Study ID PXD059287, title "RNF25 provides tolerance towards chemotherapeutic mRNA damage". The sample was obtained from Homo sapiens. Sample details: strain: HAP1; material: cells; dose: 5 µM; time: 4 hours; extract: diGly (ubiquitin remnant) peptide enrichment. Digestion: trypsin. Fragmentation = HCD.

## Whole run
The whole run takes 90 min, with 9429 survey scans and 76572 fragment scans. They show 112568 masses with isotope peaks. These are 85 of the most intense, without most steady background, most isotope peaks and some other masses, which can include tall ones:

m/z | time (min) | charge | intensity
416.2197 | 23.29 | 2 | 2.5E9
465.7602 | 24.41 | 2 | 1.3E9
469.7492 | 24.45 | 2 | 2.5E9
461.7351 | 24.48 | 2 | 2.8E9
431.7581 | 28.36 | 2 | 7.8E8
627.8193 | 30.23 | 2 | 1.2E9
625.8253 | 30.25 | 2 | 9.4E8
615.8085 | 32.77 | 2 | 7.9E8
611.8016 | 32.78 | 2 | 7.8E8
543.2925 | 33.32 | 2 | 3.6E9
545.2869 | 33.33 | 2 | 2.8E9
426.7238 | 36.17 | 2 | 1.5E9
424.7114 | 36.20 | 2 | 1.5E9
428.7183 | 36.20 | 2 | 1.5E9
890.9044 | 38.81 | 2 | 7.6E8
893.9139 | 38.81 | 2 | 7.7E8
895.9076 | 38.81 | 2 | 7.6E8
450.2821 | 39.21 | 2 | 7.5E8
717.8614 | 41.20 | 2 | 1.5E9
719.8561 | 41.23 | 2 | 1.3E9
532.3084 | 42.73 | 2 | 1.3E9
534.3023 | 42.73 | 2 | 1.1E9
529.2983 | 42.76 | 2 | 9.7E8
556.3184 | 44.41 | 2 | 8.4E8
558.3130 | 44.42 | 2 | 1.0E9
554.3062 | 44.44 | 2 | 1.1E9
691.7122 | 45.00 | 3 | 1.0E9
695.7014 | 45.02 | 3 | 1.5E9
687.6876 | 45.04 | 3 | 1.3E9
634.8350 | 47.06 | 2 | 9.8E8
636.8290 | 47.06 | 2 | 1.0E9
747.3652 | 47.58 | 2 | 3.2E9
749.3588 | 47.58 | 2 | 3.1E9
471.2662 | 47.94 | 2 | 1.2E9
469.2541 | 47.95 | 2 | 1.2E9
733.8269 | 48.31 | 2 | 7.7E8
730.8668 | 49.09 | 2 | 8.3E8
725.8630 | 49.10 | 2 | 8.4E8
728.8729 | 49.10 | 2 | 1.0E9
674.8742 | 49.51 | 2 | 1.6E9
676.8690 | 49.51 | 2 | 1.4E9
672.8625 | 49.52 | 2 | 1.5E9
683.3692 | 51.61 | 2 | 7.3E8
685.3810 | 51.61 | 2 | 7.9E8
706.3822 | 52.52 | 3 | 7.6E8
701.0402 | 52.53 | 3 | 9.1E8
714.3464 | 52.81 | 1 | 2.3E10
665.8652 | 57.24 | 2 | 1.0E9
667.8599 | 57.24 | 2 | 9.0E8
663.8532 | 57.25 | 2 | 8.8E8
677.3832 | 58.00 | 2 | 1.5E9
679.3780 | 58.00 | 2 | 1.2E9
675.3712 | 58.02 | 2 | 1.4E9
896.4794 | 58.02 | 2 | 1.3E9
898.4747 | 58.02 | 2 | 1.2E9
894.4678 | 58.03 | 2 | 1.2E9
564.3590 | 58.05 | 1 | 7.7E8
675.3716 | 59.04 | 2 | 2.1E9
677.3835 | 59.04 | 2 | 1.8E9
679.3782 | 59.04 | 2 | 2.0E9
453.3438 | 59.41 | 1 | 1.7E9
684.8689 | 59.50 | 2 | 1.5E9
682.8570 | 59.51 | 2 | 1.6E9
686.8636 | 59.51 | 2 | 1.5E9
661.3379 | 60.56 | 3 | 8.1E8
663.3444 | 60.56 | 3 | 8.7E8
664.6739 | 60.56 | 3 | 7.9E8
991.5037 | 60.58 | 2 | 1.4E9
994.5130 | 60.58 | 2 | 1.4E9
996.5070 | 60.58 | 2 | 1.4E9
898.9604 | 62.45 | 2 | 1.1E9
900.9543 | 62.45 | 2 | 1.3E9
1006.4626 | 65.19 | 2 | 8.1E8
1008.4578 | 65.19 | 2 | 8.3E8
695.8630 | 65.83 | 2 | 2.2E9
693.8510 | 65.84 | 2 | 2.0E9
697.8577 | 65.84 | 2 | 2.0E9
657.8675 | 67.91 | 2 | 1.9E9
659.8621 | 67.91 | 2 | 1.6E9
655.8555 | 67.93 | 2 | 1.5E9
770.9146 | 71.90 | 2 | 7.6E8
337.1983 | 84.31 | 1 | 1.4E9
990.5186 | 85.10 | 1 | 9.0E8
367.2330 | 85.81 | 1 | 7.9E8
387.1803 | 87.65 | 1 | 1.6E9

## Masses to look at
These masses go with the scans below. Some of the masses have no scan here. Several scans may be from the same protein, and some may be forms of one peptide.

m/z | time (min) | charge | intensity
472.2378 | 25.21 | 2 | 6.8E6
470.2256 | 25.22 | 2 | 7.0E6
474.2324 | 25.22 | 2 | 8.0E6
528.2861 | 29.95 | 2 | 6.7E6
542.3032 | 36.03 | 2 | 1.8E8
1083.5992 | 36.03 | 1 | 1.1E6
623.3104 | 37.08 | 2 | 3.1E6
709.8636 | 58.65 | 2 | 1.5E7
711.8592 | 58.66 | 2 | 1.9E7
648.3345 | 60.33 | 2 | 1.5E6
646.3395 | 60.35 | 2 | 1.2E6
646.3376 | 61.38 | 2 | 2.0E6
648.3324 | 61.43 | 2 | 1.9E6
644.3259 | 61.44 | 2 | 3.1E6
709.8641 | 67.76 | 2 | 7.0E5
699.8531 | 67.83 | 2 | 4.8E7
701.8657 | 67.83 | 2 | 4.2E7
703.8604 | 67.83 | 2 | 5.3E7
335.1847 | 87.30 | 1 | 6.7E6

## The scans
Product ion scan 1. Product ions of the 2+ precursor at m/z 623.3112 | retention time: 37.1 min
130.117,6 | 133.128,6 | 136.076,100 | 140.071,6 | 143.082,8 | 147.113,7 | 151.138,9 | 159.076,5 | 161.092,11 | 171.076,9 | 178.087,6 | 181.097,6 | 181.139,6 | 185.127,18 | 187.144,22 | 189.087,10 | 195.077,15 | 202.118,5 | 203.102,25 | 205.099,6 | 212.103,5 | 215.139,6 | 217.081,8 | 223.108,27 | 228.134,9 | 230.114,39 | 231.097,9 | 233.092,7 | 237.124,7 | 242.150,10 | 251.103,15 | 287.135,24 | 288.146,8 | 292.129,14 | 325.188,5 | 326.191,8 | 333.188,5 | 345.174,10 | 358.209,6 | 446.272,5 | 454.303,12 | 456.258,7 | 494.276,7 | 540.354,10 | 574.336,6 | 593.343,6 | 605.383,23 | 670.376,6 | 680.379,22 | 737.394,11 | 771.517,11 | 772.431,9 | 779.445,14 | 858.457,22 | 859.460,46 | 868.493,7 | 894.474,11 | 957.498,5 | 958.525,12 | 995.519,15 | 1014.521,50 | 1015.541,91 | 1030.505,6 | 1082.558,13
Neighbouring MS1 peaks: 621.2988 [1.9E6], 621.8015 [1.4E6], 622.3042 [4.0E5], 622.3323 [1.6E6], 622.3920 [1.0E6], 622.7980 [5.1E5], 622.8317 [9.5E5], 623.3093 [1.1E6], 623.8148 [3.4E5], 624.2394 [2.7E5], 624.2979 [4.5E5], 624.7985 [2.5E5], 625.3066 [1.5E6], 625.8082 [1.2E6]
Ranked matches:
#1 YSTDVSVDEVK(+4.03) - 0.99
From: Glutamate dehydrogenase 2, mitochondrial (GLUD2, P49448) (or a close relative)
Explained peaks: y1 = 151.138; y4 = 494.276; y5 = 593.343; y6 = 680.379; y7 = 779.445; y8 = 894.474; y9 = 995.519; y10 = 1082.558; b2 = 251.103; y1-H2O = 133.128; b2-H2O = 233.092; a2 = 223.108; Y immonium = 136.076

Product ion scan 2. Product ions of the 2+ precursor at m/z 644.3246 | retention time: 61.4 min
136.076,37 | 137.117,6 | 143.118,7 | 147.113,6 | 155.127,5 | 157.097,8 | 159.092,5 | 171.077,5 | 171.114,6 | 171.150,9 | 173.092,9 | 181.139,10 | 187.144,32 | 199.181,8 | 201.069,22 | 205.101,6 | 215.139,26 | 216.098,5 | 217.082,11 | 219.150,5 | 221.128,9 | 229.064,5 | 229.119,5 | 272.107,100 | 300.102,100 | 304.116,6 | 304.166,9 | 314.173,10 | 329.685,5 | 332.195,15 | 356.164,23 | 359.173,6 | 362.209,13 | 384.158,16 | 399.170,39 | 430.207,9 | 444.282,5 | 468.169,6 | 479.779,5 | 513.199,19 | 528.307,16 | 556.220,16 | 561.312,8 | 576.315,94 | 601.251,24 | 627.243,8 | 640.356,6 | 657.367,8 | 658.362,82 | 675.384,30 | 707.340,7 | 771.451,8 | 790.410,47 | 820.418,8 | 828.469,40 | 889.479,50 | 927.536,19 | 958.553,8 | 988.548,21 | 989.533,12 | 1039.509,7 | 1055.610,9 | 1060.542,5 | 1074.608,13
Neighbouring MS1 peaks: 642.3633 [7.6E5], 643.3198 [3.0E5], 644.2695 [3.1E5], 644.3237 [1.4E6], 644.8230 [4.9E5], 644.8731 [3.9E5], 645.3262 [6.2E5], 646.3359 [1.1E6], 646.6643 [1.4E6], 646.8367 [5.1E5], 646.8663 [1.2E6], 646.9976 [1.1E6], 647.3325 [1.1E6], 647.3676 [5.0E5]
Ranked matches:
#1 C[+125.0477]AVVDVPFGGAK - 0.90
From: Glutamate dehydrogenase 2, mitochondrial (GLUD2, P49448) (or a close relative)
Explained peaks: y1 = 147.113; y4 = 332.195; y6 = 576.315; y7 = 675.384; y8 = 790.410; y9 = 889.479; y10 = 988.548; b2 = 300.102; b3 = 399.170; y7-NH3 = 658.362; y7-NH3++ = 329.685; a1 = 201.069; a2 = 272.107; internal AV-CO = 143.118; internal AV = 171.114; internal VVD = 314.173; internal PFGG = 359.173; internal PFGGA = 430.207

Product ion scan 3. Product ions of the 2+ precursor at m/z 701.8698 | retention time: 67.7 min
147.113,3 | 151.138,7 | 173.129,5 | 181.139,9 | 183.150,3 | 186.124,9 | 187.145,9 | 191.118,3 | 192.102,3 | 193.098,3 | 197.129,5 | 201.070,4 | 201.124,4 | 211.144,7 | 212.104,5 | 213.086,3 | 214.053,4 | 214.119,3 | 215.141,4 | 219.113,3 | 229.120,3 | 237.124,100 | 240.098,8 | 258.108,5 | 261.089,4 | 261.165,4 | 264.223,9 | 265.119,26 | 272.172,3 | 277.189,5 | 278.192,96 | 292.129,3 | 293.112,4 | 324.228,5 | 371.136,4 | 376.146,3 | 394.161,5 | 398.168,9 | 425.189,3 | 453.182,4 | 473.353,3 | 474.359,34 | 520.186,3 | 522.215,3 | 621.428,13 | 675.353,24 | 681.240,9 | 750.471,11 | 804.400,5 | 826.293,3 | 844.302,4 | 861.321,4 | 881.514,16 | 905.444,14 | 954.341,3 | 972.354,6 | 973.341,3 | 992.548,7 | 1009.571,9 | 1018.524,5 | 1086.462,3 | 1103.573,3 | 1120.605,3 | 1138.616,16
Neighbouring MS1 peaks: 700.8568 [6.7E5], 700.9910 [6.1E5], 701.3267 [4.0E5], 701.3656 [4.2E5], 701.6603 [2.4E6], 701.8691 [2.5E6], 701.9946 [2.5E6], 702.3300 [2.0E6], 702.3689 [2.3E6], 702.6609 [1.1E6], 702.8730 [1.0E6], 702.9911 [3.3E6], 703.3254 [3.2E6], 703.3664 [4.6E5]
Ranked matches:
#1 TYEQMEFPLLK(+4.03) - 0.99
From: Activity-dependent neuroprotector homeobox protein (ADNP, Q9H2P0)
Explained peaks: y1 = 151.138; y2 = 264.223; y4 = 474.359; y5 = 621.428; y6 = 750.471; y7 = 881.514; y8 = 1009.571; y9 = 1138.616; b2 = 265.119; b3 = 394.161; y8-NH3 = 992.548; y9-H2O = 1120.605; a2 = 237.124; internal PL-CO = 183.150; internal PL = 211.144; internal EQ-H2O = 240.098; internal EQ = 258.108; internal ME = 261.089; internal YE = 293.112; internal PLL = 324.228

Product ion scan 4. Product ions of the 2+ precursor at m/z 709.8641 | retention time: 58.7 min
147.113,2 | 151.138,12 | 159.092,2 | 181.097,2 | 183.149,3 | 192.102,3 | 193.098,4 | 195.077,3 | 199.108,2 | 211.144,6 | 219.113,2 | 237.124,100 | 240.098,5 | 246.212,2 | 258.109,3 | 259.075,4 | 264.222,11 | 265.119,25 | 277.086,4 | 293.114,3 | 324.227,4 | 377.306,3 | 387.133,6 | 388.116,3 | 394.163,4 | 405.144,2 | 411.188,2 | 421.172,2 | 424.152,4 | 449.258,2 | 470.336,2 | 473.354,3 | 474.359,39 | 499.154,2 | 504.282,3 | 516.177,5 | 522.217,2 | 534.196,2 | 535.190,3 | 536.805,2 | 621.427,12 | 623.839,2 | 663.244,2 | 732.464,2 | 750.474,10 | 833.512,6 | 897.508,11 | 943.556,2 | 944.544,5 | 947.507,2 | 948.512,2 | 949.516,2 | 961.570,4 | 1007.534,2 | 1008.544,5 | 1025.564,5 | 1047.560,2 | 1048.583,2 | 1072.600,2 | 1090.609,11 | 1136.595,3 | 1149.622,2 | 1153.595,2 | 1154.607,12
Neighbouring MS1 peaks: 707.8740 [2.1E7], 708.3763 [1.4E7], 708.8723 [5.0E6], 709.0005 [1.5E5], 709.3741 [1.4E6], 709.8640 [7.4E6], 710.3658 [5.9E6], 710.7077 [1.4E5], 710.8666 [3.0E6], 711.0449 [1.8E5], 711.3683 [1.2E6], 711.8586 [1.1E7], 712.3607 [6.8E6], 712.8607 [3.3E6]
Relative to scan 3, the neutral mass is about 15.99 Da heavier. The peaks in common include that scan's b2, b3, y1, y2, y4, y5 and y6. Moved by the same mass: that scan's y7 to 897.508, y8 to 1025.564, y9 to 1154.607.
Ranked matches:
#1 TYEQM(+15.99)EFPLLK(+4.03) - 0.99
From: Activity-dependent neuroprotector homeobox protein (ADNP, Q9H2P0)
Explained peaks: y1 = 151.138; y2 = 264.222; y3 = 377.306; y4 = 474.359; y5 = 621.427; y6 = 750.474; y7 = 897.508; y7++ = 449.258; y8 = 1025.564; y9 = 1154.607; b2 = 265.119; b3 = 394.163; b4 = 522.217; y2-H2O = 246.212; y6-H2O = 732.464; y7-CH4SO = 833.512; y8-CH4SO = 961.570; y8-NH3 = 1008.544; y8-H2O++ = 504.282; y9-CH4SO = 1090.609; y9-H2O = 1136.595; a2 = 237.124; internal PL-CO = 183.149; internal PL = 211.144; internal EQ-H2O = 240.098; internal EQ = 258.109; internal M(+15.99)E-H2O = 259.075; internal M(+15.99)E = 277.086; internal YE = 293.114; internal PLL = 324.227; internal EQM(+15.99)-H2O = 387.133; internal EQM(+15.99) = 405.144; internal YEQ = 421.172; internal M(+15.99)EF = 424.152

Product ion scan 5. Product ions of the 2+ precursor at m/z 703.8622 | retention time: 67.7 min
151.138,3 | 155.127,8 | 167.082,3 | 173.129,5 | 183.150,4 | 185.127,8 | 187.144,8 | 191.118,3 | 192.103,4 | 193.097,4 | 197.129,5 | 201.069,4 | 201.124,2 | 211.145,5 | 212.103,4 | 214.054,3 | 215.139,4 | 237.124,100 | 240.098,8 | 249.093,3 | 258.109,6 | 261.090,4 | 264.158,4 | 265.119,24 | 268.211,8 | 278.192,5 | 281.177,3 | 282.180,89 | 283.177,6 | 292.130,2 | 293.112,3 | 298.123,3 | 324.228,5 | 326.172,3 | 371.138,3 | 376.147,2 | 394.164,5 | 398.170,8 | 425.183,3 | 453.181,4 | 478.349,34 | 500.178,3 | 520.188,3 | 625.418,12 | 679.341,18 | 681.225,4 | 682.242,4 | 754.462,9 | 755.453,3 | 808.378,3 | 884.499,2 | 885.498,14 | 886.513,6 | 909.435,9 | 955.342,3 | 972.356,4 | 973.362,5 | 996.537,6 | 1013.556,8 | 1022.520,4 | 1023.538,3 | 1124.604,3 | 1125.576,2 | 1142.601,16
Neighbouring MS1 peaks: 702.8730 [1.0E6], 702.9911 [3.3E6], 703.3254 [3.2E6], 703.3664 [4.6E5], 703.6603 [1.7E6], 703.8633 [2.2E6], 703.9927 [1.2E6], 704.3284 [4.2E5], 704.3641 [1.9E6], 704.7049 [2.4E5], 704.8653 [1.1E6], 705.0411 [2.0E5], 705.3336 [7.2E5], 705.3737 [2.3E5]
Against scan 3, the neutral mass is about 3.98 Da heavier. Recurring here: scan 3's b2 and b3. Moved by the same mass: scan 3's y1 to 155.127, y2 to 268.211, y4 to 478.349, y5 to 625.418, y6 to 754.462.
Ranked matches:
#1 TYEQMEFPLLK(+8.01) - 0.99
From: Activity-dependent neuroprotector homeobox protein (ADNP, Q9H2P0)
Explained peaks: y1 = 155.127; y2 = 268.211; y4 = 478.349; y5 = 625.418; y6 = 754.462; y7 = 885.498; y8 = 1013.556; y9 = 1142.601; b2 = 265.119; b3 = 394.164; y8-NH3 = 996.537; y9-NH3 = 1125.576; b3-H2O = 376.147; a2 = 237.124; internal PL-CO = 183.150; internal PL = 211.145; internal EQ-H2O = 240.098; internal EQ = 258.109; internal ME = 261.090; internal YE = 293.112; internal PLL = 324.228

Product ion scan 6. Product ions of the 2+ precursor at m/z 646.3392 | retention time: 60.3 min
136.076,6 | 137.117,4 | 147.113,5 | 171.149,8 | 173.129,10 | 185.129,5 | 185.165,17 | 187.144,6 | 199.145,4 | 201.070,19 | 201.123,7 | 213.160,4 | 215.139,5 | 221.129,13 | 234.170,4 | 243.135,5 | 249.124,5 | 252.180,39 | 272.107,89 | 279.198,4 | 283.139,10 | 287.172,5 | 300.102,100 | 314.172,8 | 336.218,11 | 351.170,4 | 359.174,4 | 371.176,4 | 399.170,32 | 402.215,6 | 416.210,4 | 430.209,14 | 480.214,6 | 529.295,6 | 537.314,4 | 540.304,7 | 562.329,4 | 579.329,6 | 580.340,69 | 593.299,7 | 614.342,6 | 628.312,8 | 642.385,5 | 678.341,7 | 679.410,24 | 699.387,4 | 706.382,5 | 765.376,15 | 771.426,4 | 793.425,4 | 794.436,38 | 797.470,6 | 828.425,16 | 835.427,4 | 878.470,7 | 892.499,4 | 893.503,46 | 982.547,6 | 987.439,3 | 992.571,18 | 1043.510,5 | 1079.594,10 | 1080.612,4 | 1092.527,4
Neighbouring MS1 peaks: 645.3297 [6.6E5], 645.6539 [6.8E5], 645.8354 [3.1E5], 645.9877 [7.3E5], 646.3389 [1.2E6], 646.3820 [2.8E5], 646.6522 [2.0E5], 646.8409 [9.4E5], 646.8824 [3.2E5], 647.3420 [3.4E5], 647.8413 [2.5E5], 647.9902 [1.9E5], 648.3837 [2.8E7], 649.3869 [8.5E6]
Relative to scan 2, the neutral mass is about 4.03 Da heavier. The peaks in common include that scan's b2 and b3. Shifted by that mass: that scan's y4 to 336.218, y6 to 580.340, y7 to 679.410, y8 to 794.436, y9 to 893.503.
Ranked matches:
#1 C[+125.0477]AVVDVPFGGAK[+4.0251] - 0.90
From: Glutamate dehydrogenase 2, mitochondrial (GLUD2, P49448) (or a close relative)
Explained peaks: y3 = 279.198; y4 = 336.218; y6 = 580.340; y7 = 679.410; y8 = 794.436; y9 = 893.503; y10 = 992.571; b2 = 300.102; b3 = 399.170; a1 = 201.070; a2 = 272.107; a3 = 371.176; internal VV-CO = 171.149; internal VV = 199.145; internal VVD = 314.172; internal PFGG = 359.174; internal PFGGA = 430.209

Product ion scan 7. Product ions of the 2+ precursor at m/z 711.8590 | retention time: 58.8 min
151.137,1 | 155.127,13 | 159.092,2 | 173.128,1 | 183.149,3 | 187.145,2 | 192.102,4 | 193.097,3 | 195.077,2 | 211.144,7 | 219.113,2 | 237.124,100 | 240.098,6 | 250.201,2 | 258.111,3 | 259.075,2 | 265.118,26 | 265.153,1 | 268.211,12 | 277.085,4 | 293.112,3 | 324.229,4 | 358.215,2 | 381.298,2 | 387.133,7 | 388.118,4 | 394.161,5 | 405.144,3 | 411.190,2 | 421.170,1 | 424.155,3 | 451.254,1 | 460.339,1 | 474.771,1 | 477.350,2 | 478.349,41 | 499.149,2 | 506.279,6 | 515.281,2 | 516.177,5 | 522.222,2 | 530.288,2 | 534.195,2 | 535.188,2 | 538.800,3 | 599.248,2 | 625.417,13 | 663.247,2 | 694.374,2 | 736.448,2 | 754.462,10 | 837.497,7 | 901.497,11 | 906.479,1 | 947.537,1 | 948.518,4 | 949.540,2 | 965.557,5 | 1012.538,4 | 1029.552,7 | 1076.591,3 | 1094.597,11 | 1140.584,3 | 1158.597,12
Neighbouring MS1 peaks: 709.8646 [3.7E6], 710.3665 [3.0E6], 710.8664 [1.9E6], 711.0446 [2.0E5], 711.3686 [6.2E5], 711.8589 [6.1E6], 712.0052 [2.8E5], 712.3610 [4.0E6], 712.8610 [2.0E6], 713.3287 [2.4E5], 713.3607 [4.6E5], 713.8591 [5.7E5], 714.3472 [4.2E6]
Relative to scan 5, this peptide measures about 15.99 Da heavier. Recurring here: that scan's b2, b3, y1, y2, y4, y5 and y6. Moved by the same mass: scan 5's y7 to 901.497, y8 to 1029.552, y9 to 1158.597.
Ranked matches:
#1 TYEQM(+15.99)EFPLLK(+8.01) - 0.99
From: Activity-dependent neuroprotector homeobox protein (ADNP, Q9H2P0)
Explained peaks: y1 = 155.127; y2 = 268.211; y3 = 381.298; y4 = 478.349; y5 = 625.417; y6 = 754.462; y7 = 901.497; y7++ = 451.254; y8 = 1029.552; y8++ = 515.281; y9 = 1158.597; b2 = 265.118; b3 = 394.161; b4 = 522.222; y2-H2O = 250.201; y4-H2O = 460.339; y6-H2O = 736.448; y7-CH4SO = 837.497; y8-CH4SO = 965.557; y8-NH3 = 1012.538; y8-H2O++ = 506.279; y9-CH4SO = 1094.597; y9-H2O = 1140.584; a2 = 237.124; internal PL-CO = 183.149; internal PL = 211.144; internal EQ-H2O = 240.098; internal EQ = 258.111; internal M(+15.99)E-H2O = 259.075; internal M(+15.99)E = 277.085; internal YE = 293.112; internal PLL = 324.229; internal FPL = 358.215; internal EQM(+15.99)-H2O = 387.133; internal EQM(+15.99) = 405.144; internal YEQ = 421.170; internal M(+15.99)EF = 424.155

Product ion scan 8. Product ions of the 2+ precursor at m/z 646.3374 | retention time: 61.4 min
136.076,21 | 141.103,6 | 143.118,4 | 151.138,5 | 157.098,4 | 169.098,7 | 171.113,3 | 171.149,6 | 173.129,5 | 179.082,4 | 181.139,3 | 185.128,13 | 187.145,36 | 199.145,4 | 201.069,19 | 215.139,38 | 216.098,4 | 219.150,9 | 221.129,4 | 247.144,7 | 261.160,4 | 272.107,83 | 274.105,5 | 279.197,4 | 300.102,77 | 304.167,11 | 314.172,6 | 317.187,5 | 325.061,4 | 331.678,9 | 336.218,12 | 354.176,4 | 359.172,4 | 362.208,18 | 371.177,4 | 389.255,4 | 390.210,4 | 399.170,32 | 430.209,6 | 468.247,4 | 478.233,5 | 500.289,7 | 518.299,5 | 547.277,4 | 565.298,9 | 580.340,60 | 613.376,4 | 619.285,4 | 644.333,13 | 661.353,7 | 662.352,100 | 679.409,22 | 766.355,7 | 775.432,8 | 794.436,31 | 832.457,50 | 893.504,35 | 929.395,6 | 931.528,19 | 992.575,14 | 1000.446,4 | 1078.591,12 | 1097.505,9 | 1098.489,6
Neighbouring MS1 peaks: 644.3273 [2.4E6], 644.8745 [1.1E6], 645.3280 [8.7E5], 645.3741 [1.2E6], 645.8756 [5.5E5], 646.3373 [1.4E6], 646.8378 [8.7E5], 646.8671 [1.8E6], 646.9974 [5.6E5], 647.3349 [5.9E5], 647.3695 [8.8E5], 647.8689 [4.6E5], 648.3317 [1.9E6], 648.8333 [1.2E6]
The same precursor as scan 6. The peaks in common include that scan's b3, y3, y4, y6, y7, y8, y9 and y10.
Ranked matches:
#1 C[+125.0477]AVVDVPFGGAK[+4.0251] - 0.90
From: Glutamate dehydrogenase 2, mitochondrial (GLUD2, P49448) (or a close relative)
Explained peaks: y1 = 151.138; y3 = 279.197; y4 = 336.218; y6 = 580.340; y7 = 679.409; y8 = 794.436; y9 = 893.504; y10 = 992.575; b2 = 300.102; b3 = 399.170; a1 = 201.069; a2 = 272.107; a3 = 371.177; internal AV-CO = 143.118; internal AV = 171.113; internal VV-CO = 171.149; internal VV = 199.145; internal VVD = 314.172; internal PFGG = 359.172; internal PFGGA = 430.209

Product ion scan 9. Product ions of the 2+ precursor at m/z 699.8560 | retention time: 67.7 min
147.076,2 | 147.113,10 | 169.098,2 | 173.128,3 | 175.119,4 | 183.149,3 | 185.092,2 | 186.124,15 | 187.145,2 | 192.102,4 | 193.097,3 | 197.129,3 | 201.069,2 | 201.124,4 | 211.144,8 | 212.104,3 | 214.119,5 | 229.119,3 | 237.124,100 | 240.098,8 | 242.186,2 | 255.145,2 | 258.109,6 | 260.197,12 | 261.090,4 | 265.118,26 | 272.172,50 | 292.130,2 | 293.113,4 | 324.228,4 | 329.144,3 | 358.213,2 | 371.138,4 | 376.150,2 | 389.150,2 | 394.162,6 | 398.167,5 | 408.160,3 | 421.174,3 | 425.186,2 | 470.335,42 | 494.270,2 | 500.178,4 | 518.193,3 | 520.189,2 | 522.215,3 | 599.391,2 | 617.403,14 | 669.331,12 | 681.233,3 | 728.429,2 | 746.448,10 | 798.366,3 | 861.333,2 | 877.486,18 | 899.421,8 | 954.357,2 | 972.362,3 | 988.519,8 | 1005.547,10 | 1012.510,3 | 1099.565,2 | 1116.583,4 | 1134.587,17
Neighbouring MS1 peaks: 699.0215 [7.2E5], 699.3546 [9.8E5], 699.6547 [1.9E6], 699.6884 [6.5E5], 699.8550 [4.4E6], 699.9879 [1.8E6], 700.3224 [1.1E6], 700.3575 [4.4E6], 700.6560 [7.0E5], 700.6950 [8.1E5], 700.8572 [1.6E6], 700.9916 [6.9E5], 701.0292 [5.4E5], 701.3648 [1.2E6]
Against scan 3, this peptide measures about 4.03 Da lighter. The peaks in common include that scan's b2 and b3. Moved by the same mass: that scan's y1 to 147.113, y2 to 260.197, y4 to 470.335, y5 to 617.403, y6 to 746.448.
Ranked matches:
#1 TYEQMEFPLLK - 0.99
From: Activity-dependent neuroprotector homeobox protein (ADNP, Q9H2P0)
Explained peaks: y1 = 147.113; y2 = 260.197; y4 = 470.335; y5 = 617.403; y6 = 746.448; y7 = 877.486; y8 = 1005.547; y9 = 1134.587; b2 = 265.118; b3 = 394.162; b4 = 522.215; y2-H2O = 242.186; y6-H2O = 728.429; y8-NH3 = 988.519; y8-H2O++ = 494.270; y9-H2O = 1116.583; b3-H2O = 376.150; a2 = 237.124; internal PL-CO = 183.149; internal PL = 211.144; internal EQ-H2O = 240.098; internal EQ = 258.109; internal ME = 261.090; internal YE = 293.113; internal PLL = 324.228; internal FPL = 358.213; internal EQM-H2O = 371.138; internal EQM = 389.150; internal MEF = 408.160; internal YEQ = 421.174; internal EQME = 518.193

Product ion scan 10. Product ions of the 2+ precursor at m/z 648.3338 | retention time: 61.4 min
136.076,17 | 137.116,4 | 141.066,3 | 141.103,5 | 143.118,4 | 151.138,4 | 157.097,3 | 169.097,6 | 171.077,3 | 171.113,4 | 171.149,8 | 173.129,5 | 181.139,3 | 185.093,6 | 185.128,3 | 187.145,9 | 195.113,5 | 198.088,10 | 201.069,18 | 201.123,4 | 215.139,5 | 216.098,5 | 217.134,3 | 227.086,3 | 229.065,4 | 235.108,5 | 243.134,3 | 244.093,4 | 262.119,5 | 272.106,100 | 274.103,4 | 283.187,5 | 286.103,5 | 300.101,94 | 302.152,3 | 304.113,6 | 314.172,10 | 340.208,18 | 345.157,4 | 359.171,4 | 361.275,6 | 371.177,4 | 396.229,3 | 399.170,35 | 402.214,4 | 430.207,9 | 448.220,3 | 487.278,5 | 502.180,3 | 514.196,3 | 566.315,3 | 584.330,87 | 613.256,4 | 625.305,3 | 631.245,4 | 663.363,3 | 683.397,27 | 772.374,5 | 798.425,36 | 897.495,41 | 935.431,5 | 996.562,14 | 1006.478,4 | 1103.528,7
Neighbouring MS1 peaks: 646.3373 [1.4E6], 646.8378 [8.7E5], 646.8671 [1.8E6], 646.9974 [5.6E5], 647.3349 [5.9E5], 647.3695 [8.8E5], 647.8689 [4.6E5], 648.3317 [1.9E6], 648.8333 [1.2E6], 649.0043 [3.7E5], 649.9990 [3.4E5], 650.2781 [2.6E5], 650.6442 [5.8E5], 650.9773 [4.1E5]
Compared with scan 2, the neutral mass is about 8.02 Da heavier. The peaks in common include that scan's b2 and b3. Moved by the same mass: that scan's y4 to 340.208, y6 to 584.330, y7 to 683.397, y8 to 798.425, y9 to 897.495.
Ranked matches:
#1 C[+125.0477]AVVDVPFGGAK[+8.0142] - 0.90
From: Glutamate dehydrogenase 2, mitochondrial (GLUD2, P49448) (or a close relative)
Explained peaks: y3 = 283.187; y4 = 340.208; y5 = 487.278; y6 = 584.330; y7 = 683.397; y8 = 798.425; y9 = 897.495; y10 = 996.562; b2 = 300.101; b3 = 399.170; y1-H2O = 137.116; a1 = 201.069; a2 = 272.106; a3 = 371.177; internal AV-CO = 143.118; internal AV = 171.113; internal FGG = 262.119; internal PFG = 302.152; internal VVD = 314.172; internal PFGG = 359.171; internal PFGGA = 430.207

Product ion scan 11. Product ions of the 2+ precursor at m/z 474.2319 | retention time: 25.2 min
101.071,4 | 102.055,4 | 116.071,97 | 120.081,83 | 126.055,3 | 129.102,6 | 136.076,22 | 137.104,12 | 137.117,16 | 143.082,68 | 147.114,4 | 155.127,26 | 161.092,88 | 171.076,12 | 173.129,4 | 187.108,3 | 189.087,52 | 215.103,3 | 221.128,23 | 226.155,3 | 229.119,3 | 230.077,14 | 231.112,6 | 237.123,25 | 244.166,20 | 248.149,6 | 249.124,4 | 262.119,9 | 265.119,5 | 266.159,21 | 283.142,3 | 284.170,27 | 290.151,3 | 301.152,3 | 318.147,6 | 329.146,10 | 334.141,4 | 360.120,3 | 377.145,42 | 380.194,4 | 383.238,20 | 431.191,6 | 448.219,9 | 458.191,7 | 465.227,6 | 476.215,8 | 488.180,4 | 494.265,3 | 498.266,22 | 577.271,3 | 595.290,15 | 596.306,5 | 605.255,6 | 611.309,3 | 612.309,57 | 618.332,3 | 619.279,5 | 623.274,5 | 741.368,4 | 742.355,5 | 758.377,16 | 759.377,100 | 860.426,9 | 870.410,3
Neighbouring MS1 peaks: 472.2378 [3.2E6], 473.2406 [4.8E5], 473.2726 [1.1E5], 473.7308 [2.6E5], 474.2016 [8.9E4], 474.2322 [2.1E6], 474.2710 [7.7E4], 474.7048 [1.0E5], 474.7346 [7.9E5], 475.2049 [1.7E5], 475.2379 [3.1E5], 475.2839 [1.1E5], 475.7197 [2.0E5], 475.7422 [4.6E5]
Ranked matches:
#1 STFNDVEK(+8.01) - 0.99
From: Activity-dependent neuroprotector homeobox protein (ADNP, Q9H2P0)
Explained peaks: y1 = 155.127; y2 = 284.170; y3 = 383.238; y4 = 498.266; y5 = 612.309; y6 = 759.377; y6++ = 380.194; y7 = 860.426; b2 = 189.087; y1-H2O = 137.117; y2-H2O = 266.159; y6-H2O = 741.368; y6-NH3 = 742.355; b2-H2O = 171.076; b3-H2O = 318.147; a2 = 161.092; precursor-H2O++ = 465.227; internal DV-CO = 187.108; internal DV = 215.103; internal TF-CO = 221.128; internal VE = 229.119; internal ND = 230.077; internal TF-H2O = 231.112; internal TF = 249.124; internal FN = 262.119; internal NDV = 329.146; internal FND = 377.145; internal NDVE = 458.191; internal FNDV = 476.215; E immonium = 102.055; F immonium = 120.081

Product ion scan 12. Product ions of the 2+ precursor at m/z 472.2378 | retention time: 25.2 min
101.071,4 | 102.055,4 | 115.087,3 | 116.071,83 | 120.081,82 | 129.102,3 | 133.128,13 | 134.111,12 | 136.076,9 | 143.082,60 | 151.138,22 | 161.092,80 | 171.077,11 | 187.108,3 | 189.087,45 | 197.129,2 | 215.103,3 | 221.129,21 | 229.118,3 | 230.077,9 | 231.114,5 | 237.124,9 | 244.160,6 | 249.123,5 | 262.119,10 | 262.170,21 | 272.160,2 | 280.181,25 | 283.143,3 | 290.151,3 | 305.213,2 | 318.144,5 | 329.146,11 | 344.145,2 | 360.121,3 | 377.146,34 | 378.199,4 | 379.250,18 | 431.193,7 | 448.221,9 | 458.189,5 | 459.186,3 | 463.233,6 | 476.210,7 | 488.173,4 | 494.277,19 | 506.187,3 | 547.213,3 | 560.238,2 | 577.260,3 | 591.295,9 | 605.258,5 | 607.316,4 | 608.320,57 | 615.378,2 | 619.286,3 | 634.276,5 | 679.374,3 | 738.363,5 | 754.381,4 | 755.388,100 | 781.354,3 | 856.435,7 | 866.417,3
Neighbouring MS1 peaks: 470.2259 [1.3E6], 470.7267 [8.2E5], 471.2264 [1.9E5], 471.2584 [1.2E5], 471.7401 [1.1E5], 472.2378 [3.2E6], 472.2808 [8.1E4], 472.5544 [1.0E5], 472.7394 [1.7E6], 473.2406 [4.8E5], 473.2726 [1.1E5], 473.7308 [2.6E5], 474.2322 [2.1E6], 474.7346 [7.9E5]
Compared with scan 11, this peptide measures about 3.99 Da lighter. Recurring here: that scan's b2. Moved by the same mass: that scan's y1 to 151.138, y2 to 280.181, y3 to 379.250, y4 to 494.277, y5 to 608.320.
Ranked matches:
#1 STFNDVEK(+4.03) - 0.99
From: Activity-dependent neuroprotector homeobox protein (ADNP, Q9H2P0)
Explained peaks: y1 = 151.138; y2 = 280.181; y3 = 379.250; y4 = 494.277; y5 = 608.320; y6 = 755.388; y6++ = 378.199; y7 = 856.435; b2 = 189.087; y1-H2O = 133.128; y1-NH3 = 134.111; y2-H2O = 262.170; y5-NH3 = 591.295; y6-NH3 = 738.363; b2-H2O = 171.077; b3-H2O = 318.144; b5-H2O = 547.213; a2 = 161.092; precursor-H2O++ = 463.233; internal DV-CO = 187.108; internal DV = 215.103; internal TF-CO = 221.129; internal VE = 229.118; internal ND = 230.077; internal TF-H2O = 231.114; internal TF = 249.123; internal FN = 262.119; internal NDV = 329.146; internal DVE = 344.145; internal FND = 377.146; internal NDVE = 458.189; E immonium = 102.055; F immonium = 120.081

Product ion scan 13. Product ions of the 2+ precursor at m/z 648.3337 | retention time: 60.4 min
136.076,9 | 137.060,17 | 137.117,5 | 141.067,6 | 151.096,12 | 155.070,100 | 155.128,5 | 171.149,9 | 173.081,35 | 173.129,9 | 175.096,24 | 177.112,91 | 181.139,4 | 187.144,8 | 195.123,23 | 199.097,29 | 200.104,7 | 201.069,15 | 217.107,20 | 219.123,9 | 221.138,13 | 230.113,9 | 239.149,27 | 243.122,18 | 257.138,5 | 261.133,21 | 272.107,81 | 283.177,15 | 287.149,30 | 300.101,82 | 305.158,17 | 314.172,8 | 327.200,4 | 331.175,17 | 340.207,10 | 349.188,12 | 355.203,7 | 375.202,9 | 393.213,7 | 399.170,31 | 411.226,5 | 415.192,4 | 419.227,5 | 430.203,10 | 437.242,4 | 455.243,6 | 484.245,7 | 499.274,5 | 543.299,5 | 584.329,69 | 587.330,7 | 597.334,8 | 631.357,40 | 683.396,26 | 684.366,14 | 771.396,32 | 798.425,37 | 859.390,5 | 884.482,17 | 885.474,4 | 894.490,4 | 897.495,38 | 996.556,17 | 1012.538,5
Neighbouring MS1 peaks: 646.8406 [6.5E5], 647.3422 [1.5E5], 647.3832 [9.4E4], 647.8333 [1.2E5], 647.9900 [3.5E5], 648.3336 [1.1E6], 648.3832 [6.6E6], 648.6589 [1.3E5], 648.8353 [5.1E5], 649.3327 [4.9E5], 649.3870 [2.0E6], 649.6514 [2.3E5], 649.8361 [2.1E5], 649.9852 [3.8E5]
Same precursor as scan 10. Shared peaks include that scan's b2, b3, y4, y6, y7, y8, y9 and y10.
Ranked matches:
#1 C[+125.0477]AVVDVPFGGAK[+8.0142] - 0.90
From: Glutamate dehydrogenase 2, mitochondrial (GLUD2, P49448) (or a close relative)
Explained peaks: y1 = 155.128; y4 = 340.207; y6 = 584.329; y7 = 683.396; y8 = 798.425; y9 = 897.495; y10 = 996.556; b2 = 300.101; b3 = 399.170; y1-H2O = 137.117; a1 = 201.069; a2 = 272.107; internal VVD = 314.172; internal VDVP = 411.226

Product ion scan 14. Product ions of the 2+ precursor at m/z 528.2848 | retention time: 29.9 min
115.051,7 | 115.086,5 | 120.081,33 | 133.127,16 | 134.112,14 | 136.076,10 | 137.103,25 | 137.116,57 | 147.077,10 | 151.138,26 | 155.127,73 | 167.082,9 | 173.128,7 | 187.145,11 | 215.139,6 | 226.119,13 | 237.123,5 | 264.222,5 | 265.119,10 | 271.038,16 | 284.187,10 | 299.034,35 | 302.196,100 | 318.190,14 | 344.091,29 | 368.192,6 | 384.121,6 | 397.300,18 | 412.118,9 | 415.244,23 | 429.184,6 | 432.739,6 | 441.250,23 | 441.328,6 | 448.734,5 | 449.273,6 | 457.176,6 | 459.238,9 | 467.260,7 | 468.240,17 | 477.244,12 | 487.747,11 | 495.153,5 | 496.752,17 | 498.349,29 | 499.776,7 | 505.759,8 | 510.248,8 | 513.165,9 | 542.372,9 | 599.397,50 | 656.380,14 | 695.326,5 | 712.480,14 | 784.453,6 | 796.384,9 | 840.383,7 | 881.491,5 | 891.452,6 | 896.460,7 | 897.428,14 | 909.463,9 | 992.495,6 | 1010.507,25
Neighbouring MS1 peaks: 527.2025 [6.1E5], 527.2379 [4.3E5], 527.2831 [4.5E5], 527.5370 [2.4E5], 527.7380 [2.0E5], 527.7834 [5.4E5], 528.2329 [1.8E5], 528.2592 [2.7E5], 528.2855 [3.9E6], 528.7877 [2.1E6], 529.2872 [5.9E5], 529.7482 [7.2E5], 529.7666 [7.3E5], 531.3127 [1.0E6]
Ranked matches:
#1 SSPQAAVPYK(+8.01) - 0.99
From: Activity-dependent neuroprotector homeobox protein (ADNP, Q9H2P0)
Explained peaks: y1 = 155.127; y2 = 318.190; y3 = 415.244; y6 = 656.380; y7 = 784.453; y8 = 881.491; y8++ = 441.250; y1-H2O = 137.116; y8-NH3++ = 432.739; a2 = 147.077; Y immonium = 136.076

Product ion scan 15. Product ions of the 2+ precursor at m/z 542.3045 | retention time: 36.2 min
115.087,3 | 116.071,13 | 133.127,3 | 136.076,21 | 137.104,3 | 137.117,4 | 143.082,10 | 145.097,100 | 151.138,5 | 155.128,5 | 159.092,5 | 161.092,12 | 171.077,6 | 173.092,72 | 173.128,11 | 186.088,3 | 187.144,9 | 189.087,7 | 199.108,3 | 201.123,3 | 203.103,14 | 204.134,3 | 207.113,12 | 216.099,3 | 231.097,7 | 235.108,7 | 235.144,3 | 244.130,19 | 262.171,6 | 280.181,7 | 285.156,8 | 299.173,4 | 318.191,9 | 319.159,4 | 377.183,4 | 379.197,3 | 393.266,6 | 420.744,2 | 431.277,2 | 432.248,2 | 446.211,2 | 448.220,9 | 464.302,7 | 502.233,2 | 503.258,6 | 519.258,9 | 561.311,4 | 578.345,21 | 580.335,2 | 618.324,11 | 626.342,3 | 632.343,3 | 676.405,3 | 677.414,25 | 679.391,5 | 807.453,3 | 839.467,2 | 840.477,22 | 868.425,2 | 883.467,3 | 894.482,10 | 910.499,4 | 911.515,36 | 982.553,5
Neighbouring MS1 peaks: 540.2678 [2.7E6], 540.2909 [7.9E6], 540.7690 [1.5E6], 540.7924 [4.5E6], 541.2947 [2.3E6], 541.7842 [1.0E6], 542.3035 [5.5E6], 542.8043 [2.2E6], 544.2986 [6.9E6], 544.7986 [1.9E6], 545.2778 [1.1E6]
Ranked matches:
#1 TAAYVNAIEK(+4.03) - 0.99
From: Glutamate dehydrogenase 2, mitochondrial (GLUD2, P49448) (or a close relative)
Explained peaks: y1 = 151.138; y2 = 280.181; y3 = 393.266; y4 = 464.302; y5 = 578.345; y6 = 677.414; y7 = 840.477; y7++ = 420.744; y8 = 911.515; y9 = 982.553; b2 = 173.092; b3 = 244.130; y1-H2O = 133.127; y2-H2O = 262.171; y8-NH3 = 894.482; a2 = 145.097; internal AA-CO = 115.087; internal AA = 143.082; internal NA = 186.088; internal AY-CO = 207.113; internal AY = 235.108; internal VNA = 285.156; internal NAI = 299.173; internal YVN = 377.183; internal AYVN = 448.220; Y immonium = 136.076

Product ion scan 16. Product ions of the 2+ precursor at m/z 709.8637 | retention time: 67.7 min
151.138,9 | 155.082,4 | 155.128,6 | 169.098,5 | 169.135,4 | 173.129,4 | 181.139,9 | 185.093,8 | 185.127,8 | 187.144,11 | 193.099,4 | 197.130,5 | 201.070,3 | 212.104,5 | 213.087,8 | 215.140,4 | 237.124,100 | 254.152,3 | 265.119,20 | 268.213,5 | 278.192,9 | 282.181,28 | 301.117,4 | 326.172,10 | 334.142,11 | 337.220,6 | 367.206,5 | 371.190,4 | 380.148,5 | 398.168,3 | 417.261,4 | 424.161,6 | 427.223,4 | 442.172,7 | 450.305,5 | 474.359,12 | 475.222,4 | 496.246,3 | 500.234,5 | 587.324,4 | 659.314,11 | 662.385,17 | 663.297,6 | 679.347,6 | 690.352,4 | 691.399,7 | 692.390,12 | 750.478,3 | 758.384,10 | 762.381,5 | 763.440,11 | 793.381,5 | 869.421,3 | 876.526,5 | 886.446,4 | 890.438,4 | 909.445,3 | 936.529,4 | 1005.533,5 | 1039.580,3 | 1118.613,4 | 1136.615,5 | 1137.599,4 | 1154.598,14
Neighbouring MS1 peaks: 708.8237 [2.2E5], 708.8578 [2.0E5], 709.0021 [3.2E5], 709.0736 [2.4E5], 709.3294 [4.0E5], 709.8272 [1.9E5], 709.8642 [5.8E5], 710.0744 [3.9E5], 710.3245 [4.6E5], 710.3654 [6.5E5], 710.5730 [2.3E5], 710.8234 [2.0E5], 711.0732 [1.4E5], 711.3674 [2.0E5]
Ranked matches:
#1 TYEQM(+15.99)EFPLLK(+4.03) - 0.25
From: Activity-dependent neuroprotector homeobox protein (ADNP, Q9H2P0), if the peptide is right
Explained peaks: y1 = 151.138; y4 = 474.359; y6 = 750.478; y9 = 1154.598; b2 = 265.119; y9-H2O = 1136.615; y9-NH3 = 1137.599; a2 = 237.124

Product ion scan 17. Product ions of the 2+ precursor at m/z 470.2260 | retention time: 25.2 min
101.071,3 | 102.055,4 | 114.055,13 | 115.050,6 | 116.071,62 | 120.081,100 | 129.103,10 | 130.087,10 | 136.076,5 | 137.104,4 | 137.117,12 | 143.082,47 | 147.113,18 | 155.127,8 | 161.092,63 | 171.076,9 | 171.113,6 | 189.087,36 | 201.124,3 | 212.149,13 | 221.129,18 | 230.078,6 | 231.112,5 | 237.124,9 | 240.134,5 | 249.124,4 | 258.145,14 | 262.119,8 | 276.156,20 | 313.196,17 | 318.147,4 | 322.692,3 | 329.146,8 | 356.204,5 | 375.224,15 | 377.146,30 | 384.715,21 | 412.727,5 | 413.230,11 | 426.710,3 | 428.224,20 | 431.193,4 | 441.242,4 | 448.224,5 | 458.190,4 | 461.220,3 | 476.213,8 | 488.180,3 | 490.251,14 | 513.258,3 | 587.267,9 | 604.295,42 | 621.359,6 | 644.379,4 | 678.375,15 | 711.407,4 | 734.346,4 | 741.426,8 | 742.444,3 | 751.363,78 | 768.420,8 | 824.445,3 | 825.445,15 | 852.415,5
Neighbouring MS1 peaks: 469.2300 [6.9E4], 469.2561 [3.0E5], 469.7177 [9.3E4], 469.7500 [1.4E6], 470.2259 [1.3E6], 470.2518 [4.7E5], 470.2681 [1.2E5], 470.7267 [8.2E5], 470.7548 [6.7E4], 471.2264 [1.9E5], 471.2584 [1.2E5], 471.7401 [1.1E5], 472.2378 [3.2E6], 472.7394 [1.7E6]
Compared with scan 12, this peptide measures about 4.02 Da lighter. Recurring here: scan 12's b2. Moved by the same mass: scan 12's y1 to 147.113, y2 to 276.156, y3 to 375.224, y4 to 490.251, y5 to 604.295.
Ranked matches:
#1 STFNDVEK - 0.99
From: Activity-dependent neuroprotector homeobox protein (ADNP, Q9H2P0)
Explained peaks: y1 = 147.113; y2 = 276.156; y3 = 375.224; y4 = 490.251; y5 = 604.295; y6 = 751.363; y7 = 852.415; y7++ = 426.710; b2 = 189.087; y1-H2O = 129.103; y1-NH3 = 130.087; y2-H2O = 258.145; y5-NH3 = 587.267; b2-H2O = 171.076; b3-H2O = 318.147; a2 = 161.092; precursor-H2O++ = 461.220; internal TF-CO = 221.129; internal ND = 230.078; internal TF-H2O = 231.112; internal TF = 249.124; internal FN = 262.119; internal NDV = 329.146; internal FND = 377.146; internal NDVE = 458.190; internal FNDV = 476.213; E immonium = 102.055; F immonium = 120.081

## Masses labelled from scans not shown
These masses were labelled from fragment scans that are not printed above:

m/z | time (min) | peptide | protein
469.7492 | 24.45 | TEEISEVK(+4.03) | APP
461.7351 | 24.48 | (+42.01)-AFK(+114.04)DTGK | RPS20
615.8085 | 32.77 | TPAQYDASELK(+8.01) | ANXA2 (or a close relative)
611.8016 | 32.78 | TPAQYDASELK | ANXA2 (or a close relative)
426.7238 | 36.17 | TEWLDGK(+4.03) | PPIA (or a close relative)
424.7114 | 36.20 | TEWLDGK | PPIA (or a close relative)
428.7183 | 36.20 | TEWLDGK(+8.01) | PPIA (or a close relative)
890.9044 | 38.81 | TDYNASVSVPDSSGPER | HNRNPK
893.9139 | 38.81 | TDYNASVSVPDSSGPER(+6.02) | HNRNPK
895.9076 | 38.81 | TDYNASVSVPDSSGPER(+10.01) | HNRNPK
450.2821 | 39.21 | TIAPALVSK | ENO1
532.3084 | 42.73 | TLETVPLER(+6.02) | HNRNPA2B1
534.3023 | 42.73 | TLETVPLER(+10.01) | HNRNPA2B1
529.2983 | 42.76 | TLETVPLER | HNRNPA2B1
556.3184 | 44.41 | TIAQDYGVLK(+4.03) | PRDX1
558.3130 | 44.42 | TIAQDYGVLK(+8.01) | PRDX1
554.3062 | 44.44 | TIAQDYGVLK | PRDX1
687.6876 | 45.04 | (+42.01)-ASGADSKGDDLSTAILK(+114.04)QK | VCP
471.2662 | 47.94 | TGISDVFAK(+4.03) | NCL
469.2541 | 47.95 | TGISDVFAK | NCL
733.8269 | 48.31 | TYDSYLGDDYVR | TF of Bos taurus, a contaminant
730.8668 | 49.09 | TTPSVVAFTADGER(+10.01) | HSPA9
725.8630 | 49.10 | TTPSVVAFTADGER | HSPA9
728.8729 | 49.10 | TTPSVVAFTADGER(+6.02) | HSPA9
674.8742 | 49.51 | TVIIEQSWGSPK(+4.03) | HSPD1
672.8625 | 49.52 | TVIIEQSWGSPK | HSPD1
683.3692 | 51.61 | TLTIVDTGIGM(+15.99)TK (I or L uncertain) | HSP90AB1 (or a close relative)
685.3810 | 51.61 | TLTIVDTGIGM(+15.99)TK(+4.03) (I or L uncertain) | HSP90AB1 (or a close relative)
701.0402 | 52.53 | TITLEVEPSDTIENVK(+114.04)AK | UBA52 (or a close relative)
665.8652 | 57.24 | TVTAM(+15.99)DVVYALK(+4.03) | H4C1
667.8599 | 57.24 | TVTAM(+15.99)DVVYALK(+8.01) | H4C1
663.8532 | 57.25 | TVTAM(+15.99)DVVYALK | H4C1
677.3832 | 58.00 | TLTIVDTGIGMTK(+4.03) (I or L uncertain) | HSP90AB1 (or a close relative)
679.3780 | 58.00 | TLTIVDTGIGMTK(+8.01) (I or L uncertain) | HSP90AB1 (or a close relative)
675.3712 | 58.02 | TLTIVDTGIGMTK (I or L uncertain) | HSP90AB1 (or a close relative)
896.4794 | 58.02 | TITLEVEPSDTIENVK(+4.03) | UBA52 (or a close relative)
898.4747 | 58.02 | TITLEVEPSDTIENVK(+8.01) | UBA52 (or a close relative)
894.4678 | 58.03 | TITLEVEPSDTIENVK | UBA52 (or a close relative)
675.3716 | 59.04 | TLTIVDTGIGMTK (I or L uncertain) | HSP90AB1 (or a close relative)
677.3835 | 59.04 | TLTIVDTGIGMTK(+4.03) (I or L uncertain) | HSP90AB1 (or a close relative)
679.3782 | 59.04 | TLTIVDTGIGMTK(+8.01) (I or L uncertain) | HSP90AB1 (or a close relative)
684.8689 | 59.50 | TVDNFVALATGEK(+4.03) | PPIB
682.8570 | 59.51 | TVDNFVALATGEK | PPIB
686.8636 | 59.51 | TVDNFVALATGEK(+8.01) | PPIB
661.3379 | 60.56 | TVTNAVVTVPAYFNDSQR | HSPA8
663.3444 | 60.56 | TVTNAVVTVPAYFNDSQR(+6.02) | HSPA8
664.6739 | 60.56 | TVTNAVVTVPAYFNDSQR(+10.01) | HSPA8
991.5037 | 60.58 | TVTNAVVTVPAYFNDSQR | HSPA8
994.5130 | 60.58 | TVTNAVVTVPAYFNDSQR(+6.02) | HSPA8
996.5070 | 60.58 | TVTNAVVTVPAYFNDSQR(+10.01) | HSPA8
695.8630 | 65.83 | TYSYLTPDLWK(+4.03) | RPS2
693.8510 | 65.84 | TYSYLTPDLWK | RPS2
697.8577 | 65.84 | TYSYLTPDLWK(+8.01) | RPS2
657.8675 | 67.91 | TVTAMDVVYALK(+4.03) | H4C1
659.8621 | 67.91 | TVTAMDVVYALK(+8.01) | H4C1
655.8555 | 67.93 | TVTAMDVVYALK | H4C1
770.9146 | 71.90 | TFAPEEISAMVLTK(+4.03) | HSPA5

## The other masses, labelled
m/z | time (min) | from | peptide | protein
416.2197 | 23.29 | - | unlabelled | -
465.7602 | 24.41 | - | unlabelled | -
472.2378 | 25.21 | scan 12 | STFNDVEK(+4.03) | ADNP
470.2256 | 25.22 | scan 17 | STFNDVEK | ADNP
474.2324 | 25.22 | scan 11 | STFNDVEK(+8.01) | ADNP
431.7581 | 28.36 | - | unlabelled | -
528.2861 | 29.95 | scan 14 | SSPQAAVPYK(+8.01) | ADNP
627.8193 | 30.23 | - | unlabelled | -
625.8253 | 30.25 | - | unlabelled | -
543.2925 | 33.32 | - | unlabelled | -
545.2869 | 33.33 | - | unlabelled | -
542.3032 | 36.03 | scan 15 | TAAYVNAIEK(+4.03) | GLUD2 (or a close relative)
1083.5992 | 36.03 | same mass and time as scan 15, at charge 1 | TAAYVNAIEK(+4.03) | GLUD2 (or a close relative)
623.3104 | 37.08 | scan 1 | YSTDVSVDEVK(+4.03) | GLUD2 (or a close relative)
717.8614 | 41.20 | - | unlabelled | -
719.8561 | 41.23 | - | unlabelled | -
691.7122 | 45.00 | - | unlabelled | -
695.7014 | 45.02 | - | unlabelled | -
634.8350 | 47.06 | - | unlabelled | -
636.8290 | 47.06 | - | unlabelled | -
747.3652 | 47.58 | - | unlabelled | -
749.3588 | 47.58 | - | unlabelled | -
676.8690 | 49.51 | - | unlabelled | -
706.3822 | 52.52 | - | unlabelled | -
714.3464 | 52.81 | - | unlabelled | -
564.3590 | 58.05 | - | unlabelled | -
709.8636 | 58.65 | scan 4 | TYEQM(+15.99)EFPLLK(+4.03) | ADNP
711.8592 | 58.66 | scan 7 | TYEQM(+15.99)EFPLLK(+8.01) | ADNP
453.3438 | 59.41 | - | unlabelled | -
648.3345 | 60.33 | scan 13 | C[+125.0477]AVVDVPFGGAK[+8.0142] | GLUD2 (or a close relative)
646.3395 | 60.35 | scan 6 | C[+125.0477]AVVDVPFGGAK[+4.0251] | GLUD2 (or a close relative)
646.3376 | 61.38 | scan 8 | C[+125.0477]AVVDVPFGGAK[+4.0251] | GLUD2 (or a close relative)
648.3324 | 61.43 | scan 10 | C[+125.0477]AVVDVPFGGAK[+8.0142] | GLUD2 (or a close relative)
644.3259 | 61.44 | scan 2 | C[+125.0477]AVVDVPFGGAK | GLUD2 (or a close relative)
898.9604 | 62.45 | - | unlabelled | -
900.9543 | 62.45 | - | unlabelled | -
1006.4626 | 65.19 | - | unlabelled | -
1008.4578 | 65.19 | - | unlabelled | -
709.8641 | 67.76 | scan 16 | TYEQM(+15.99)EFPLLK(+4.03) (only a guess) | ADNP, if the peptide is right
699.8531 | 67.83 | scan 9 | TYEQMEFPLLK | ADNP
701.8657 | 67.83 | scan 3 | TYEQMEFPLLK(+4.03) | ADNP
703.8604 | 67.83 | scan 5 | TYEQMEFPLLK(+8.01) | ADNP
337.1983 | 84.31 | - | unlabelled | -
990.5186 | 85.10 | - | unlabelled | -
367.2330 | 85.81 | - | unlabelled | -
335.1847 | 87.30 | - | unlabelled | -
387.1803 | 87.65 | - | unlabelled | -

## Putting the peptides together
- Scans 1, 2, 6, 8, 10, 13 and 15: 3 peptides of Glutamate dehydrogenase 2, mitochondrial (GLUD2, P49448). These scans cover residues 152-162, 172-183 and 536-545 of its 558 residues. Each could also come from a close relative.
- Scans 3, 4, 5, 7, 9, 11, 12, 14 and 17: 3 peptides of Activity-dependent neuroprotector homeobox protein (ADNP, Q9H2P0). These scans cover residues 519-526, 607-616 and 718-728 of its 1102 residues. Scan 16 may belong here too.